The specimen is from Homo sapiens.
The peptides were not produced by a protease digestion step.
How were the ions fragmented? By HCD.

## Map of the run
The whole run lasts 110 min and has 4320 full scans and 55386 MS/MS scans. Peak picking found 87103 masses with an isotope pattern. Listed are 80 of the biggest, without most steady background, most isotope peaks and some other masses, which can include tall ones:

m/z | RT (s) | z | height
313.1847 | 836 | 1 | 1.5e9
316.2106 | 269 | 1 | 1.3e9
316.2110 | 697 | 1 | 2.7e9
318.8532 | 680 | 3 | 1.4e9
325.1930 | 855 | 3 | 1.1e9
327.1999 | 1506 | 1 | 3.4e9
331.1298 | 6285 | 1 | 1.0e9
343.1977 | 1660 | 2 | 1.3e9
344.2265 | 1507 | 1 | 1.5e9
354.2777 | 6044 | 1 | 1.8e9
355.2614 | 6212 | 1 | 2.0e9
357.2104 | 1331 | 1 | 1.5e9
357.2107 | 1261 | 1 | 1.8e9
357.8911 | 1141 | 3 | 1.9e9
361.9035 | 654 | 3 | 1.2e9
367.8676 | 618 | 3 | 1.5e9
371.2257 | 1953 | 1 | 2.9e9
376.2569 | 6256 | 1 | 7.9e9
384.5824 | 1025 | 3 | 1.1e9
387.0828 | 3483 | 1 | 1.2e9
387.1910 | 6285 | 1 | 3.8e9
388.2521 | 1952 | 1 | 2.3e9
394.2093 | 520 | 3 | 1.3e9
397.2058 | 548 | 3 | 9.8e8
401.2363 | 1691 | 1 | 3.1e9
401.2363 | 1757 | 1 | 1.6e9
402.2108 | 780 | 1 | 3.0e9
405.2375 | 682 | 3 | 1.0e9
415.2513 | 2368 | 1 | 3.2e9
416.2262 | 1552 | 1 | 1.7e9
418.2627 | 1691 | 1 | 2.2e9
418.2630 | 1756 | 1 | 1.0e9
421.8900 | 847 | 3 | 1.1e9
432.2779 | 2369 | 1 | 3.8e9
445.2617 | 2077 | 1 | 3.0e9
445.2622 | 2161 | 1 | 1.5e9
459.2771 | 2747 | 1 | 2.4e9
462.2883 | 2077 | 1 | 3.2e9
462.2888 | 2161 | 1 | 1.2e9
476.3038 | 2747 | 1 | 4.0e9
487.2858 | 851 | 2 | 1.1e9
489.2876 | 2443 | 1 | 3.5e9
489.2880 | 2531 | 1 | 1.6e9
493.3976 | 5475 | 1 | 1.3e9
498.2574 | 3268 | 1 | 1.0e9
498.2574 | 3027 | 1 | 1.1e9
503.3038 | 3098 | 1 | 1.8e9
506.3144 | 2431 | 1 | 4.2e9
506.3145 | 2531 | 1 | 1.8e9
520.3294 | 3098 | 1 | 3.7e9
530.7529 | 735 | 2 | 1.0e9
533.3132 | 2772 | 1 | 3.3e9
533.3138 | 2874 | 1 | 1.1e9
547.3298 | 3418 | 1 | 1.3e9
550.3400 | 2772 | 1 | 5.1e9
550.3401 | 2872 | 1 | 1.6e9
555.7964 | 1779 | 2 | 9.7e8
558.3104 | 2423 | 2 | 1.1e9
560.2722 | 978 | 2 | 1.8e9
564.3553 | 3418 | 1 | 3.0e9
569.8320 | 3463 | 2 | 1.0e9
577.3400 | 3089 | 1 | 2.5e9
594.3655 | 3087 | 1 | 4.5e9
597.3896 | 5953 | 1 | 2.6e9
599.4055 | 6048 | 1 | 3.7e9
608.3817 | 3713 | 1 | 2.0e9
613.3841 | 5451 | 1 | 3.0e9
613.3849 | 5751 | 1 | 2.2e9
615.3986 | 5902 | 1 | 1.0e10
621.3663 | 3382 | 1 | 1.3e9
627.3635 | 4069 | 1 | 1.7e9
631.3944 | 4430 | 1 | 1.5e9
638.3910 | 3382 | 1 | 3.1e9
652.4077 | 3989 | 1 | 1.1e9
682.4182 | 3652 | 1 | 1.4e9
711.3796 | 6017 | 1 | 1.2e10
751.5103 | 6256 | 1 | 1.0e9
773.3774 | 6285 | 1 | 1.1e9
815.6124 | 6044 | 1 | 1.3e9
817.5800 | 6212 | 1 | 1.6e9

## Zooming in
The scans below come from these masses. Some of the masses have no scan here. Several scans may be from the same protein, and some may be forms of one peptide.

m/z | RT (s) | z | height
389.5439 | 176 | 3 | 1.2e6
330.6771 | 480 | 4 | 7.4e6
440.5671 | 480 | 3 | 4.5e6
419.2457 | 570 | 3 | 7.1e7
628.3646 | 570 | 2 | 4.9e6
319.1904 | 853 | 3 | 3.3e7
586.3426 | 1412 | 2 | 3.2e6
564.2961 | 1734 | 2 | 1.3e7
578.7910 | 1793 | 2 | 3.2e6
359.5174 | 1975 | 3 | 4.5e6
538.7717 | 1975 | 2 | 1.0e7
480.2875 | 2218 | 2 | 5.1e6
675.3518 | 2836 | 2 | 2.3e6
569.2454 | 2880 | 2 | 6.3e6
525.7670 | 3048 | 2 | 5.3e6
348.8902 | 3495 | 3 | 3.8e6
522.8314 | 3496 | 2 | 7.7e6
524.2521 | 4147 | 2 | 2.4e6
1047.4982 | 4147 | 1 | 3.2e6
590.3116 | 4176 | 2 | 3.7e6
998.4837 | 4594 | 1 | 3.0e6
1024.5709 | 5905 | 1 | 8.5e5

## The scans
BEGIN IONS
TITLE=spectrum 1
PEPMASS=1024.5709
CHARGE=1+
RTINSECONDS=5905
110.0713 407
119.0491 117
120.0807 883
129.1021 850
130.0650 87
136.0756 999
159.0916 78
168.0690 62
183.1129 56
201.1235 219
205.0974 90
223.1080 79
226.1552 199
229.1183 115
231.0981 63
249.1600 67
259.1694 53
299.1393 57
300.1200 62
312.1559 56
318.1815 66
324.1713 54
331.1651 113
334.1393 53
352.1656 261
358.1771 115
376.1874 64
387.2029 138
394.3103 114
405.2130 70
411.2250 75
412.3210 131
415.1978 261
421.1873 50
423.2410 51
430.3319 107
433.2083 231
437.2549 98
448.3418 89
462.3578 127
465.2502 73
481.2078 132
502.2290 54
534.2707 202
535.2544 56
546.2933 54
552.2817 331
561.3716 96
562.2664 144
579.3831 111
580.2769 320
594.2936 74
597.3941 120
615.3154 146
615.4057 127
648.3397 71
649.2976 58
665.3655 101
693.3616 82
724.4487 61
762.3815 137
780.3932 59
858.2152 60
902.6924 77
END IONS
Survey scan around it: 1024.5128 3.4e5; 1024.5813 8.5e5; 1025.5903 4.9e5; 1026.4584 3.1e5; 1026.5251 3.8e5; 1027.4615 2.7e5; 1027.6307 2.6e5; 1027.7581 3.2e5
First choice: EVFGFISLL (fairly confident)
Protein: BRCA2 and CDKN1A-interacting protein (BCCIP, Q9P287)
Annotation: 120.0807: immonium F, 201.1235: a2, 229.1183: b2, 318.1815: int. GFI, 352.1656: int. FGF, 376.1874: b3, 405.2130: a4, 415.1978: b4-H2O, 433.2083: b4, 465.2502: int. FGFI, 552.2817: a5, 562.2664: b5-H2O, 580.2769: b5, 665.3655: a6, 693.3616: b6, 762.3815: b7-H2O, 780.3932: b7

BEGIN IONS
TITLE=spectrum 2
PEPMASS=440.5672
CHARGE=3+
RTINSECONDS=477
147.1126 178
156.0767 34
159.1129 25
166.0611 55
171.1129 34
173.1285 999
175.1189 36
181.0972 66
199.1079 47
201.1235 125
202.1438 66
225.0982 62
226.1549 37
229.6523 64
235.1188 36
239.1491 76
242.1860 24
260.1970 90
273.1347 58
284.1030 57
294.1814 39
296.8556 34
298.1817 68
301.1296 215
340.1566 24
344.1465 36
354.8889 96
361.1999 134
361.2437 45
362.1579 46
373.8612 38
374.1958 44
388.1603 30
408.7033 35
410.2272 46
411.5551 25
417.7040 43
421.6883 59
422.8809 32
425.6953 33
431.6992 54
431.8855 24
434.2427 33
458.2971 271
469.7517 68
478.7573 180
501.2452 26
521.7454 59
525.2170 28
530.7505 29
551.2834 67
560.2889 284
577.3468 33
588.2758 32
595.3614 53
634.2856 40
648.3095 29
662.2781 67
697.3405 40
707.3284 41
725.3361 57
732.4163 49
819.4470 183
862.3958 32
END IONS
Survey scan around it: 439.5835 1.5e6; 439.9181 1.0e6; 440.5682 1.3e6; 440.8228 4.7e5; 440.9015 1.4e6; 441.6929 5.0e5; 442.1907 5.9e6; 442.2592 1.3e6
First choice: SIYHSHHPTLK (confident)
Protein: Dynamin-like GTPase OPA1, mitochondrial (OPA1, O60313)
Annotation: 147.1126: y1, 171.1129: int. PT-CO, 173.1285: a2, 181.0972: int. PT-H2O, 199.1079: int. PT, 201.1235: b2, 225.0982: int. HS, 229.6523: y4 2+, 235.1188: int. HP, 242.1860: y2-H2O, 260.1970: y2, 273.1347: int. YH-CO, 298.1817: y5 2+, 301.1296: int. YH, 344.1465: int. HSH-H2O, 361.2437: y3, 362.1579: int. HSH, 373.8612: y9 3+, 374.1958: y9 3+ 13C, 388.1603: int. YHS, 410.2272: y7 2+, 411.5551: y10 3+, 431.6992: b7 2+, 458.2971: y4, 469.7517: y8-H2O 2+, 478.7573: y8 2+, 501.2452: b4, 521.7454: b9-H2O 2+, 525.2170: int. YHSH, 530.7505: b9 2+, 551.2834: y9-H2O 2+, 560.2889: y9 2+, 577.3468: y5-H2O, 588.2758: b5, 595.3614: y5, 697.3405: a6, 707.3284: b6-H2O, 725.3361: b6, 732.4163: y6, 819.4470: y7, 862.3958: b7

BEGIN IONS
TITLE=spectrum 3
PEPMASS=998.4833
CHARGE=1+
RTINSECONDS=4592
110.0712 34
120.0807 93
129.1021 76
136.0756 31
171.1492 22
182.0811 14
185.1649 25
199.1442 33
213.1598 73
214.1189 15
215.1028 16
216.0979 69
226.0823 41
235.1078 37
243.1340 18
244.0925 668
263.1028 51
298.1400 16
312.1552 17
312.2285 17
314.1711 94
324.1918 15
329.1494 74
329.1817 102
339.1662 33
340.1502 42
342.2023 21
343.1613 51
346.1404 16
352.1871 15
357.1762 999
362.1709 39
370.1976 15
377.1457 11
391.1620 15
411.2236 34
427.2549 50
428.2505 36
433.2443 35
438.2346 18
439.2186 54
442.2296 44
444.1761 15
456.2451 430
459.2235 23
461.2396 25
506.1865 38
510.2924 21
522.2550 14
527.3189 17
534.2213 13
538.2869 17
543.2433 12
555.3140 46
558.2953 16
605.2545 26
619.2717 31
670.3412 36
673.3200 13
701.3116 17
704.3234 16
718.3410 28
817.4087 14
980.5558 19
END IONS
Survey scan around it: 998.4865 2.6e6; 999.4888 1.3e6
First choice: NEIVVDFY (confident)
Protein: Translation factor GUF1, mitochondrial (GUF1, Q8N442)
Annotation: 120.0807: immonium F, 136.0756: immonium Y, 171.1492: int. VV-CO, 182.0811: y1, 185.1649: int. IV-CO, 199.1442: int. VV, 213.1598: int. IV, 215.1028: int. VD, 216.0979: a2, 235.1078: int. DF-CO, 243.1340: int. EI, 244.0925: b2, 263.1028: int. DF, 312.2285: int. IVV, 314.1711: int. VVD, 324.1918: int. EIV-H2O, 329.1494: y2, 329.1817: a3, 342.2023: int. EIV, 357.1762: b3, 362.1709: int. VDF, 427.2549: int. IVVD, 428.2505: a4, 438.2346: b4-H2O, 439.2186: b4-NH3, 444.1761: y3, 456.2451: b4, 461.2396: int. VVDF, 527.3189: a5, 538.2869: b5-NH3, 543.2433: y4, 555.3140: b5, 670.3412: b6, 817.4087: b7

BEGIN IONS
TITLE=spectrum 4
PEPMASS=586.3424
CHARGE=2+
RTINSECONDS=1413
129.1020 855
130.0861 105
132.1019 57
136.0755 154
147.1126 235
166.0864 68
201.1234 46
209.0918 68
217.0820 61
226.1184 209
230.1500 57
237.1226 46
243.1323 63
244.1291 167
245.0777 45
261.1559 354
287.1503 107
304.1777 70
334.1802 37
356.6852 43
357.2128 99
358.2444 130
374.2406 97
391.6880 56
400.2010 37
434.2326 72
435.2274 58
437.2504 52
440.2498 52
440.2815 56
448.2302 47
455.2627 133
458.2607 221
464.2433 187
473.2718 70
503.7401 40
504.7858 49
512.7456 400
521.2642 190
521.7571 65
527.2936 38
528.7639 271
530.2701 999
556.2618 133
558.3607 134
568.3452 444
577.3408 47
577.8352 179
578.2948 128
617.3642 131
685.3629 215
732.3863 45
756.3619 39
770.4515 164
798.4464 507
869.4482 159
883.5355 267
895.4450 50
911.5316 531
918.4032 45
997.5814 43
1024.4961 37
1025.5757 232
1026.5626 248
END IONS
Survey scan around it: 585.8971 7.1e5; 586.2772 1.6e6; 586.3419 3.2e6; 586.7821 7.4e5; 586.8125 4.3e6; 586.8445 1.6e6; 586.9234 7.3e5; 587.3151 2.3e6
First choice: RLQETGLLNK (confident)
Protein: Histone deacetylase 9 (HDAC9, Q9UKV0)
Annotation: 129.1020: y1-H2O, 130.0861: y1-NH3, 147.1126: y1, 244.1291: y2-NH3, 261.1559: y2, 334.1802: b6-H2O 2+, 357.2128: y3-NH3, 374.2406: y3, 527.2936: b4, 577.3408: prec-H2O 2+, 577.8352: prec-NH3 2+, 685.3629: b6, 770.4515: a7, 798.4464: b7, 883.5355: a8, 911.5316: b8, 997.5814: a9, 1025.5757: b9

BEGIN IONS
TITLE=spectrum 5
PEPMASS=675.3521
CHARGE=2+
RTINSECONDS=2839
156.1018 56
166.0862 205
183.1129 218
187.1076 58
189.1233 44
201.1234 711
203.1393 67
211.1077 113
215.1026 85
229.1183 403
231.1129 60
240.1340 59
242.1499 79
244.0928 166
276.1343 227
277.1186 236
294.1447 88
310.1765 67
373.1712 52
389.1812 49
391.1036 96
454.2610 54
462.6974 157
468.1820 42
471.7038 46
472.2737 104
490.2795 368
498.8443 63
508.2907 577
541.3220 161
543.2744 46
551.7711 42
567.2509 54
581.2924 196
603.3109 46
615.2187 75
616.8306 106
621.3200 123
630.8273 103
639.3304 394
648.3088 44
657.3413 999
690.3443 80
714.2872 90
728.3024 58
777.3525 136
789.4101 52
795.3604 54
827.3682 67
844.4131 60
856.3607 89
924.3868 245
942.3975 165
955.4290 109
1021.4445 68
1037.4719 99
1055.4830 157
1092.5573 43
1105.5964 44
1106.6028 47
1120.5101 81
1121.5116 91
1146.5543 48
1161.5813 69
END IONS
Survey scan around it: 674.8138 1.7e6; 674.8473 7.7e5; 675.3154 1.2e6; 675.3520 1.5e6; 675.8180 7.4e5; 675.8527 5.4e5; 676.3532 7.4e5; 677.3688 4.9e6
First choice: KEDVAFKDLDVA (fairly confident)
Protein: Malate dehydrogenase, cytoplasmic (MDH1, P40925)
Annotation: 189.1233: y2, 240.1340: b2-H2O, 373.1712: b3, 543.2744: b5, 581.2924: b10 2+, 630.8273: b11 2+, 690.3443: b6, 789.4101: y7-H2O, 1092.5573: y10, 1161.5813: b10

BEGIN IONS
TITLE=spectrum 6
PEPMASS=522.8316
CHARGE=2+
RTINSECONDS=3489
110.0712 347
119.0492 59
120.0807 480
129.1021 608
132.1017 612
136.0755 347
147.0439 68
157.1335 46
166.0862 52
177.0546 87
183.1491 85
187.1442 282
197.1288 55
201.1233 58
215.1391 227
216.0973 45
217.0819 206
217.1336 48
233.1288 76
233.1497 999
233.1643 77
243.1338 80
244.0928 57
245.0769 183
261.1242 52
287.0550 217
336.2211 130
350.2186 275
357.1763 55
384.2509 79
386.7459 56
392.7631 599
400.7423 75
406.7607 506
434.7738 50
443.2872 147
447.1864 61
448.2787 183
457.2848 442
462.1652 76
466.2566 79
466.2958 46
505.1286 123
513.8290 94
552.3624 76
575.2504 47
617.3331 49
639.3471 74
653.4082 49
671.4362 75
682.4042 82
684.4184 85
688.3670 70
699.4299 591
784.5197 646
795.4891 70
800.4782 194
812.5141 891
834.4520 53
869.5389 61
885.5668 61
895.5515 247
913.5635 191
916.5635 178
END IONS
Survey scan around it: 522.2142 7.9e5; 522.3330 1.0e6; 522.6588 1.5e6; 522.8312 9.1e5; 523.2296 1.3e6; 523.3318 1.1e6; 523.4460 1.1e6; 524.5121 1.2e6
First choice: KPRGLFITI (confident)
Protein: NADP-dependent malic enzyme (ME1, P48163)
Annotation: 120.0807: immonium F, 132.1017: y1, 215.1391: y2-H2O, 233.1497: y2, 350.2186: b6 2+, 406.7607: b7 2+, 448.2787: b8-H2O 2+, 457.2848: b8 2+, 513.8290: prec-H2O 2+, 552.3624: b5, 671.4362: a6, 682.4042: b6-NH3, 684.4184: int. PRGLFI, 699.4299: b6, 784.5197: a7, 795.4891: b7-NH3, 812.5141: b7, 885.5668: a8, 895.5515: b8-H2O, 913.5635: b8, 916.5635: y8

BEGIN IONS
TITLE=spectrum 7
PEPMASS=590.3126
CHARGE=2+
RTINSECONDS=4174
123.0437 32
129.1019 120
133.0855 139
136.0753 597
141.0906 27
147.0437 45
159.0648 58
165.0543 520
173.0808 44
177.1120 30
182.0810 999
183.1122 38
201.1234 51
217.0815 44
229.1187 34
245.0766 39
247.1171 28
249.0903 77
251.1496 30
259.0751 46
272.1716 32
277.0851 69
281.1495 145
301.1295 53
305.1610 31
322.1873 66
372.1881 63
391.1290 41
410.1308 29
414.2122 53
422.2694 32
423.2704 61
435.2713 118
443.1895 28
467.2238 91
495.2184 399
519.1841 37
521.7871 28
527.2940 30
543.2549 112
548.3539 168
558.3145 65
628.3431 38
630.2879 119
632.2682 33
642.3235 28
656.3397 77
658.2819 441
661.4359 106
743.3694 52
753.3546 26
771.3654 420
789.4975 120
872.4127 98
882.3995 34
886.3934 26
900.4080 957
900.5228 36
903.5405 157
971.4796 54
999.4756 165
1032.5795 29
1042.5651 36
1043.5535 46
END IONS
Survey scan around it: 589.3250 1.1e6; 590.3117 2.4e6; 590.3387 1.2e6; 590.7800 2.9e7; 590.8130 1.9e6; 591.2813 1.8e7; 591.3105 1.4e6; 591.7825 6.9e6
First choice: M[+15.9949]ENQLILRF (fairly confident)
Protein: Zinc finger protein 841 (ZNF841, Q6ZN19)
Annotation: 249.0903: a2, 259.0751: b2-H2O, 277.0851: b2, 305.1610: y2-NH3, 322.1873: y2, 391.1290: b3, 435.2713: y3, 519.1841: b4, 548.3539: y4, 558.3145: prec-CH4SO 2+, 632.2682: b5, 661.4359: y5, 789.4975: y6, 903.5405: y7, 1032.5795: y8

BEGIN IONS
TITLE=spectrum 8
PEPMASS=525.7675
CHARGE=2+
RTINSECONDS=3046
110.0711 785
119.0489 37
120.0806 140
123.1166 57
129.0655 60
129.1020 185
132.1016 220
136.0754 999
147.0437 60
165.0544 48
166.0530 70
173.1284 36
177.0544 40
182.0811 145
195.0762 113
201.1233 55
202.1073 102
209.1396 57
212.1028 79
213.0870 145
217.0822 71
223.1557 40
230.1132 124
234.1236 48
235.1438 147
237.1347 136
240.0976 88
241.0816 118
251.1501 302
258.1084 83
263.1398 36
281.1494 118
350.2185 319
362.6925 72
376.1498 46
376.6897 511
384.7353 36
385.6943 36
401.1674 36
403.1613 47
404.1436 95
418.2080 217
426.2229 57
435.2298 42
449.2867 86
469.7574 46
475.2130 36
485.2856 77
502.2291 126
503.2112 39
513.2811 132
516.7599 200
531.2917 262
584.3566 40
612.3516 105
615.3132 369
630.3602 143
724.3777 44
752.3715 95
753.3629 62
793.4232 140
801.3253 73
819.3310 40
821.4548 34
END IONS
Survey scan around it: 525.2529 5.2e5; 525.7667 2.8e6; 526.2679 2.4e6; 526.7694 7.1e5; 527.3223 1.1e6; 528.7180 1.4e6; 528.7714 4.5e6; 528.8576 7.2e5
First choice: QEYVLHVY (confident)
Protein: SLAM family member 7 (SLAMF7, Q9NQ25)
Annotation: 110.0711: immonium H, 136.0754: immonium Y, 182.0811: y1, 209.1396: int. HV-CO, 223.1557: int. LH-CO, 230.1132: a2, 237.1347: int. HV, 240.0976: b2-H2O, 241.0816: b2-NH3, 251.1501: int. LH, 258.1084: b2, 263.1398: y2-H2O, 281.1494: y2, 350.2185: int. VLH, 376.6897: b6-H2O 2+, 385.6943: b6 2+, 403.1613: b3-H2O, 404.1436: b3-NH3, 418.2080: y3, 426.2229: b7-H2O 2+, 435.2298: b7 2+, 449.2867: int. VLHV, 502.2291: b4-H2O, 503.2112: b4-NH3, 513.2811: y4-H2O, 516.7599: prec-H2O 2+, 531.2917: y4, 615.3132: b5-H2O, 630.3602: y5, 752.3715: b6-H2O, 753.3629: b6-NH3, 793.4232: y6

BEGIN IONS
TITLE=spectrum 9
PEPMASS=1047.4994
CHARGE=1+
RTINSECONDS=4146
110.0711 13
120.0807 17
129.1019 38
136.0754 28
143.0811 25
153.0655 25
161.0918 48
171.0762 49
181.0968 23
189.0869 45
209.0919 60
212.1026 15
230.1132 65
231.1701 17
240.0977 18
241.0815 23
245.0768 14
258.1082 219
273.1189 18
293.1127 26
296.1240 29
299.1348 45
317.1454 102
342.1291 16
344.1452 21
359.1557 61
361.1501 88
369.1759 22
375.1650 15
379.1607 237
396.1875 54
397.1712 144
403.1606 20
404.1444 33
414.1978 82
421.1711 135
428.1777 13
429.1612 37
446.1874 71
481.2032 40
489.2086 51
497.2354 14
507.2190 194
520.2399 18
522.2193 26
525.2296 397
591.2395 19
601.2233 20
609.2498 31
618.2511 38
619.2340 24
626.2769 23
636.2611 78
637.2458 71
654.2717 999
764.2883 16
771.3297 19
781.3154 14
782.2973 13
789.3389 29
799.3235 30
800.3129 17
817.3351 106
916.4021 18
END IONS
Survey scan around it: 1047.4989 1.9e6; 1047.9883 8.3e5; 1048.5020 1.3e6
First choice: [-17.0265]-QPSTQEYVL (confident)
Protein: SLAM family member 7 (SLAMF7, Q9NQ25)
Annotation: 136.0754: immonium Y, 161.0918: int. ST-CO, 171.0762: int. ST-H2O, 181.0968: a2, 189.0869: int. ST, 209.0919: b2, 212.1026: int. TQ-H2O, 230.1132: int. TQ, 231.1701: y2, 240.0977: int. QE-H2O, 258.1082: int. QE, 293.1127: int. EY, 296.1240: b3, 299.1348: int. STQ-H2O, 317.1454: int. STQ, 359.1557: int. TQE, 369.1759: a4, 379.1607: b4-H2O, 397.1712: b4, 403.1606: int. QEY-H2O, 414.1978: int. PSTQ, 421.1711: int. QEY, 446.1874: int. STQE, 497.2354: a5, 507.2190: b5-H2O, 520.2399: int. QEYV, 522.2193: int. TQEY, 525.2296: b5, 626.2769: a6, 636.2611: b6-H2O, 637.2458: b6-NH3, 654.2717: b6, 789.3389: a7, 799.3235: b7-H2O, 800.3129: b7-NH3, 817.3351: b7, 916.4021: b8

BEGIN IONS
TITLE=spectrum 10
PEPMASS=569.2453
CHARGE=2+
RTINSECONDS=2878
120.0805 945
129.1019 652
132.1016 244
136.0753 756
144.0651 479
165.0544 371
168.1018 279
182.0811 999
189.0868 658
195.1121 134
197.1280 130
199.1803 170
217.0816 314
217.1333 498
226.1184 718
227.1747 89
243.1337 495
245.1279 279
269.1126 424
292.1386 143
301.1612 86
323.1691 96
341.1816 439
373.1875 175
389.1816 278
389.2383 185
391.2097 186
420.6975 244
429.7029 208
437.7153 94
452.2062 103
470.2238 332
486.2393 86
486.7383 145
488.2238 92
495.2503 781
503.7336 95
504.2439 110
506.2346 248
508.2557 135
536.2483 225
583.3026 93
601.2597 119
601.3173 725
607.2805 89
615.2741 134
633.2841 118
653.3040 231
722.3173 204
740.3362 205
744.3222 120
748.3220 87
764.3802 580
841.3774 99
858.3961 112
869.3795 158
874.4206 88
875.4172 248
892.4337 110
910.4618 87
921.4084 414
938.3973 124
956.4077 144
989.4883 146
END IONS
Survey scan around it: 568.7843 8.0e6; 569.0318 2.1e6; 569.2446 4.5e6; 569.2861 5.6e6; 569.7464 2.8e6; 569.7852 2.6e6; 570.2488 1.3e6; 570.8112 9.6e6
First choice: DTPGHVDFSY (confident)
Protein: Translation factor GUF1, mitochondrial (GUF1, Q8N442)
Annotation: 120.0805: immonium F, 136.0753: immonium Y, 182.0811: y1, 189.0868: a2, 217.0816: b2, 269.1126: y2, 292.1386: int. PGH, 391.2097: int. PGHV, 452.2062: y8-H2O 2+, 506.2346: int. PGHVD, 607.2805: b6, 653.3040: int. PGHVDF, 841.3774: a8, 869.3795: b8, 921.4084: y8, 938.3973: b9-H2O, 956.4077: b9
Looks chimeric with: FPQYPDKEL [z=2] - 132.1016: y1, 245.1279: b2, 373.1875: b3, 389.2383: y3, 536.2483: b4, 601.3173: y5, 764.3802: y6, 892.4337: y7, 989.4883: y8

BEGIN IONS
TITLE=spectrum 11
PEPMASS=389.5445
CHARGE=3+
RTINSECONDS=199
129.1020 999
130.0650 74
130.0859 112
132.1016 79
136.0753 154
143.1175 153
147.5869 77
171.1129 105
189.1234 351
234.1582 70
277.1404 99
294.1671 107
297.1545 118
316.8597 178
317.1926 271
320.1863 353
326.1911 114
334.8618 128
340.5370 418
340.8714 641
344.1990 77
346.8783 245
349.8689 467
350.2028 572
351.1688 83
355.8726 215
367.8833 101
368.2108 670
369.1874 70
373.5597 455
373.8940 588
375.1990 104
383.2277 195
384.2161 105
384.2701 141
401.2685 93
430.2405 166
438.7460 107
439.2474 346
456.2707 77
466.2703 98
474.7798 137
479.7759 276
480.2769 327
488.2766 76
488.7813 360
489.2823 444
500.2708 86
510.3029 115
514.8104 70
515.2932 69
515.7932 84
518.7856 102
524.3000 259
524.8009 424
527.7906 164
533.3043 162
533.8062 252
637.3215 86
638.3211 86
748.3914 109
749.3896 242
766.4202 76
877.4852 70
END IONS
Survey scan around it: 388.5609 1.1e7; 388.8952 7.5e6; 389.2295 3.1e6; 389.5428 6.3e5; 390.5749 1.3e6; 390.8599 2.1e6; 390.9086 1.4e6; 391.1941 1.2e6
First choice: no reliable match

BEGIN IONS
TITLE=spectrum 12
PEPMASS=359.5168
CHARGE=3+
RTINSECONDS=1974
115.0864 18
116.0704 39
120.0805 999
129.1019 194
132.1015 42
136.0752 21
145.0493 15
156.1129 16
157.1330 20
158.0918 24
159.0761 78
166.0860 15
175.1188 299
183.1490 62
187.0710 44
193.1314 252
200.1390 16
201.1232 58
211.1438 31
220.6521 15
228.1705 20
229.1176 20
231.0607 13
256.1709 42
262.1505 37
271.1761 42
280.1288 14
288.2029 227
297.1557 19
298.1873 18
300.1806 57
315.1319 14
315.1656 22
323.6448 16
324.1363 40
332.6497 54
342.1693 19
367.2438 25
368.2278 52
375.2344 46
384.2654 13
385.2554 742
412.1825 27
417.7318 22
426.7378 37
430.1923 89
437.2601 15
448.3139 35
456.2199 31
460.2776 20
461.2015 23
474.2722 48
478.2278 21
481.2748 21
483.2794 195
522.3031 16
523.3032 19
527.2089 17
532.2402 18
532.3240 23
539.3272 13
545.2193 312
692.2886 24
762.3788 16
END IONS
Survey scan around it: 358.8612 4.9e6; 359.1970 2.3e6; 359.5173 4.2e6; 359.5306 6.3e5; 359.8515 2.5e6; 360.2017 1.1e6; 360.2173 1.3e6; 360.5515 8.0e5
First choice: DAKDDFPLR (confident)
Protein: Histone deacetylase 9 (HDAC9, Q9UKV0) (or a close relative)
Annotation: 120.0805: immonium F, 158.0918: y1-NH3, 159.0761: a2, 175.1188: y1, 183.1490: int. PL-CO, 187.0710: b2, 193.1314: y3 2+, 200.1390: int. AK, 211.1438: int. PL, 231.0607: int. DD, 271.1761: y2-NH3, 288.2029: y2, 297.1557: b3-H2O, 315.1656: b3, 367.2438: y3-H2O, 368.2278: y3-NH3, 385.2554: y3, 412.1825: b4-H2O, 430.1923: b4, 527.2089: b5-H2O, 532.3240: y4, 545.2193: b5, 692.2886: b6, 762.3788: y6

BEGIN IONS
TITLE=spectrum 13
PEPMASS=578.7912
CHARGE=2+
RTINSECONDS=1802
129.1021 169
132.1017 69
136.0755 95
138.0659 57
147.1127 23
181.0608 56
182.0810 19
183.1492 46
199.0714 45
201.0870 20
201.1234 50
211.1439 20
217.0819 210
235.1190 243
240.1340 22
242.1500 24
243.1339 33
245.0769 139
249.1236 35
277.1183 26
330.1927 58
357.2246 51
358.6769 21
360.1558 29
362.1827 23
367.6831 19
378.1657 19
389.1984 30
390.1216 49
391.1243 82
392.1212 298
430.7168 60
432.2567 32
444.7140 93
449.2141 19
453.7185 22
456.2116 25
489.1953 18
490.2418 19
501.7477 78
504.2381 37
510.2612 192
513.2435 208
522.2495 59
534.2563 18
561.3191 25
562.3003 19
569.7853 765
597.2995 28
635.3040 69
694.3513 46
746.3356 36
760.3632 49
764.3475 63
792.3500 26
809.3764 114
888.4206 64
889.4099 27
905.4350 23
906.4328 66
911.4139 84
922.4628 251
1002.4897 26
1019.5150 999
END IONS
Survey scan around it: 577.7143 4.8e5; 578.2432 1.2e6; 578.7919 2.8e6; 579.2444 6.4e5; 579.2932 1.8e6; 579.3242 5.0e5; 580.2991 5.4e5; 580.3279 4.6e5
First choice: HPLDRDYQL (confident)
Protein: Protein mono-ADP-ribosyltransferase PARP3 (PARP3, Q9Y6F1)
Annotation: 132.1017: y1, 136.0755: immonium Y, 183.1492: int. PL-CO, 211.1439: int. PL, 235.1190: b2, 242.1500: y2-H2O, 243.1339: y2-NH3, 330.1927: b3-H2O, 358.6769: b6-H2O 2+, 367.6831: b6 2+, 449.2141: b7 2+, 501.7477: y8-NH3 2+, 504.2381: b8-H2O 2+, 510.2612: y8 2+, 513.2435: b8 2+, 569.7853: prec-H2O 2+, 597.2995: int. PLDRD, 694.3513: y5, 760.3632: int. PLDRDY, 792.3500: y6-NH3, 809.3764: y6, 905.4350: y7-NH3, 922.4628: y7, 1002.4897: y8-NH3, 1019.5150: y8

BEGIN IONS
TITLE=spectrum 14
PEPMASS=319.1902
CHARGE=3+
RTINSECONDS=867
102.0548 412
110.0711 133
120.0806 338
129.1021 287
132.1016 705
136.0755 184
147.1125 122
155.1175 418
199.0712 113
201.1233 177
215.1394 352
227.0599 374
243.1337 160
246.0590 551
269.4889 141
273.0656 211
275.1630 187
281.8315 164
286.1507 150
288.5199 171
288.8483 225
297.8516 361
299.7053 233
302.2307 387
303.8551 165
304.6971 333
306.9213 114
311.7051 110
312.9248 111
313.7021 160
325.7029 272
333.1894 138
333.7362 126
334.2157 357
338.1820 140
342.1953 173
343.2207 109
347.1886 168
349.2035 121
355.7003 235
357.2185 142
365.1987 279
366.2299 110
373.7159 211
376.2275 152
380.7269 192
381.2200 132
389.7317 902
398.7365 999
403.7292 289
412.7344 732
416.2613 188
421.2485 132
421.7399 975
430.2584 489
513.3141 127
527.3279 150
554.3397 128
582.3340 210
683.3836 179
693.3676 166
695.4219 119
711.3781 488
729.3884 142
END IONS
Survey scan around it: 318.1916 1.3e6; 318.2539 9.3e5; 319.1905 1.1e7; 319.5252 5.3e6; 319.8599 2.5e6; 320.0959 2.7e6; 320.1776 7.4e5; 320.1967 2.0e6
First choice: LESPRQLL (fairly confident)
Annotation: 102.0548: immonium E, 132.1016: y1, 215.1394: a2, 243.1337: b2, 313.7021: y5 2+, 347.1886: b6-H2O 2+, 357.2185: y6 2+, 403.7292: b7-H2O 2+, 412.7344: b7 2+, 421.7399: y7 2+, 683.3836: a6, 693.3676: b6-H2O, 695.4219: y6-H2O, 711.3781: b6

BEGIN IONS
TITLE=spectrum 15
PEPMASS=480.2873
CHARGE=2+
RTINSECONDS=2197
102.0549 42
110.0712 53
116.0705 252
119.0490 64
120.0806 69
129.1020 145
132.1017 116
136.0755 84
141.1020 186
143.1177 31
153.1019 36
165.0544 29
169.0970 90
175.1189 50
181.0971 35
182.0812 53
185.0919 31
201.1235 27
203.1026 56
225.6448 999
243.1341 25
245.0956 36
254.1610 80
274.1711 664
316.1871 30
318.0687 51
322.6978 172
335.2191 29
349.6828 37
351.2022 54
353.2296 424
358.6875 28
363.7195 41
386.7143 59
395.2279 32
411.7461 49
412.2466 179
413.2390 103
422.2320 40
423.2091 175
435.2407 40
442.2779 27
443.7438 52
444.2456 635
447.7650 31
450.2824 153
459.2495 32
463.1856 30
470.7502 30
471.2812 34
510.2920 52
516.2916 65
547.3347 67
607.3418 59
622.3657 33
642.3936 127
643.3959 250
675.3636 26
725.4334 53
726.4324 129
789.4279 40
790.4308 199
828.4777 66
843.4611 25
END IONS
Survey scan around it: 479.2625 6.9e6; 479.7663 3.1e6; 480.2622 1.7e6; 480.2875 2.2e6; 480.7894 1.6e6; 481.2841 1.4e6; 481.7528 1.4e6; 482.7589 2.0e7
First choice: RPVPPPPSL (confident)
Protein: Uracil-DNA glycosylase (UNG, P13051)
Annotation: 132.1017: y1, 185.0919: int. PS, 201.1235: y2-H2O, 225.6448: b4 2+, 254.1610: b2, 274.1711: b5 2+, 316.1871: y3, 322.6978: b6 2+, 335.2191: b3-H2O, 353.2296: b3, 395.2279: y4-H2O, 413.2390: y4, 450.2824: b4, 471.2812: prec-H2O 2+, 510.2920: y5, 547.3347: b5, 607.3418: y6, 828.4777: b8

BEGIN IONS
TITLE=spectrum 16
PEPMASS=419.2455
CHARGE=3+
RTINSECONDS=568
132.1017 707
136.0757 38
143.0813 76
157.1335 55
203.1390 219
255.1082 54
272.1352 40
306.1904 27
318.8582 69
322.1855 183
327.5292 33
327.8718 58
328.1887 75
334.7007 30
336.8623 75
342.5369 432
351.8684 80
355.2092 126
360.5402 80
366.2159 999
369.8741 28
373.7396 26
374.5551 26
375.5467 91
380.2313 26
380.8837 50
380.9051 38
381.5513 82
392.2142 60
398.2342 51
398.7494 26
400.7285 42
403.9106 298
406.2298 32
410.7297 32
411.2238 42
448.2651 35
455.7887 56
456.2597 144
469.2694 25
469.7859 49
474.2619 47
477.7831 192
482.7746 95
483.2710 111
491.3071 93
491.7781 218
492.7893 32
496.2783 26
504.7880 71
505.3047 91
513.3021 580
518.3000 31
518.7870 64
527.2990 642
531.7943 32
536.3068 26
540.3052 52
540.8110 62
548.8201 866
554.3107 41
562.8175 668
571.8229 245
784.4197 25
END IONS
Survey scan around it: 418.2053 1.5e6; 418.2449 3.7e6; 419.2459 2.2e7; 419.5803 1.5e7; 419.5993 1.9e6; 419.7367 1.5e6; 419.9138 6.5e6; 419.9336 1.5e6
First choice: DRIQRNKAAAL (confident)
Protein: Uracil-DNA glycosylase (UNG, P13051)
Annotation: 132.1017: y1, 203.1390: y2, 255.1082: b2-NH3, 272.1352: b2, 380.9051: y10 3+, 392.2142: b6 2+, 456.2597: b7 2+, 482.7746: b8-H2O 2+, 483.2710: b8-NH3 2+, 491.7781: b8 2+, 518.7870: b9-NH3 2+, 527.2990: b9 2+, 562.8175: b10 2+

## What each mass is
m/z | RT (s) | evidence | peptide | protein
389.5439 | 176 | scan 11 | not assigned | -
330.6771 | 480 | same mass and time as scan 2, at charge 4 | SIYHSHHPTLK | OPA1
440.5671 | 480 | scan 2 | SIYHSHHPTLK | OPA1
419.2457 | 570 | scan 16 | DRIQRNKAAAL | UNG
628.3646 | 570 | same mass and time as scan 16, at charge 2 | DRIQRNKAAAL | UNG
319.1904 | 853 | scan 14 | LESPRQLL | -
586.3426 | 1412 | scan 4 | RLQETGLLNK | HDAC9
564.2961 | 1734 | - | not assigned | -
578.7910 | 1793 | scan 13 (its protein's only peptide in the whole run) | HPLDRDYQL | PARP3 (rests on one peptide)
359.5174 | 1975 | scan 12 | DAKDDFPLR | HDAC9 (or a close relative)
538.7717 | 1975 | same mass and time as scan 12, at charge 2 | DAKDDFPLR | HDAC9 (or a close relative)
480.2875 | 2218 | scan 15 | RPVPPPPSL | UNG
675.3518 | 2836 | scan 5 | KEDVAFKDLDVA | MDH1
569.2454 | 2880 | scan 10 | DTPGHVDFSY | GUF1
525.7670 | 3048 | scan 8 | QEYVLHVY | SLAMF7
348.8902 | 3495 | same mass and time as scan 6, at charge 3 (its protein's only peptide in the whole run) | KPRGLFITI | ME1 (rests on one peptide)
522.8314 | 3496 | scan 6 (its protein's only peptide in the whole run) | KPRGLFITI | ME1 (rests on one peptide)
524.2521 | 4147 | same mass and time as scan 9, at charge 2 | [-17.0265]-QPSTQEYVL | SLAMF7
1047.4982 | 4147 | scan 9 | [-17.0265]-QPSTQEYVL | SLAMF7
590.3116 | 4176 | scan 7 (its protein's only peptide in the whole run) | M[+15.9949]ENQLILRF | ZNF841 (rests on one peptide)
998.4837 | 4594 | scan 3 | NEIVVDFY | GUF1
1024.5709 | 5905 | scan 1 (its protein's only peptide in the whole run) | EVFGFISLL | BCCIP (rests on one peptide)

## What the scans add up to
- Scans 3 and 10: 2 peptides of Translation factor GUF1, mitochondrial (GUF1, Q8N442). These scans cover residues 140-149 and 519-526 of its 669 residues.
- Scans 4 and 12: 2 peptides of Histone deacetylase 9 (HDAC9, Q9UKV0). These scans cover residues 208-216 and 667-676 of its 1011 residues. 1 of the peptides could also come from a close relative.
- Scans 8 and 9: 2 peptides of SLAM family member 7 (SLAMF7, Q9NQ25). These scans cover residues 114-125 of its 335 residues.
- Scans 15 and 16: 2 peptides of Uracil-DNA glycosylase (UNG, P13051). These scans cover residues 72-82 and 171-179 of its 313 residues.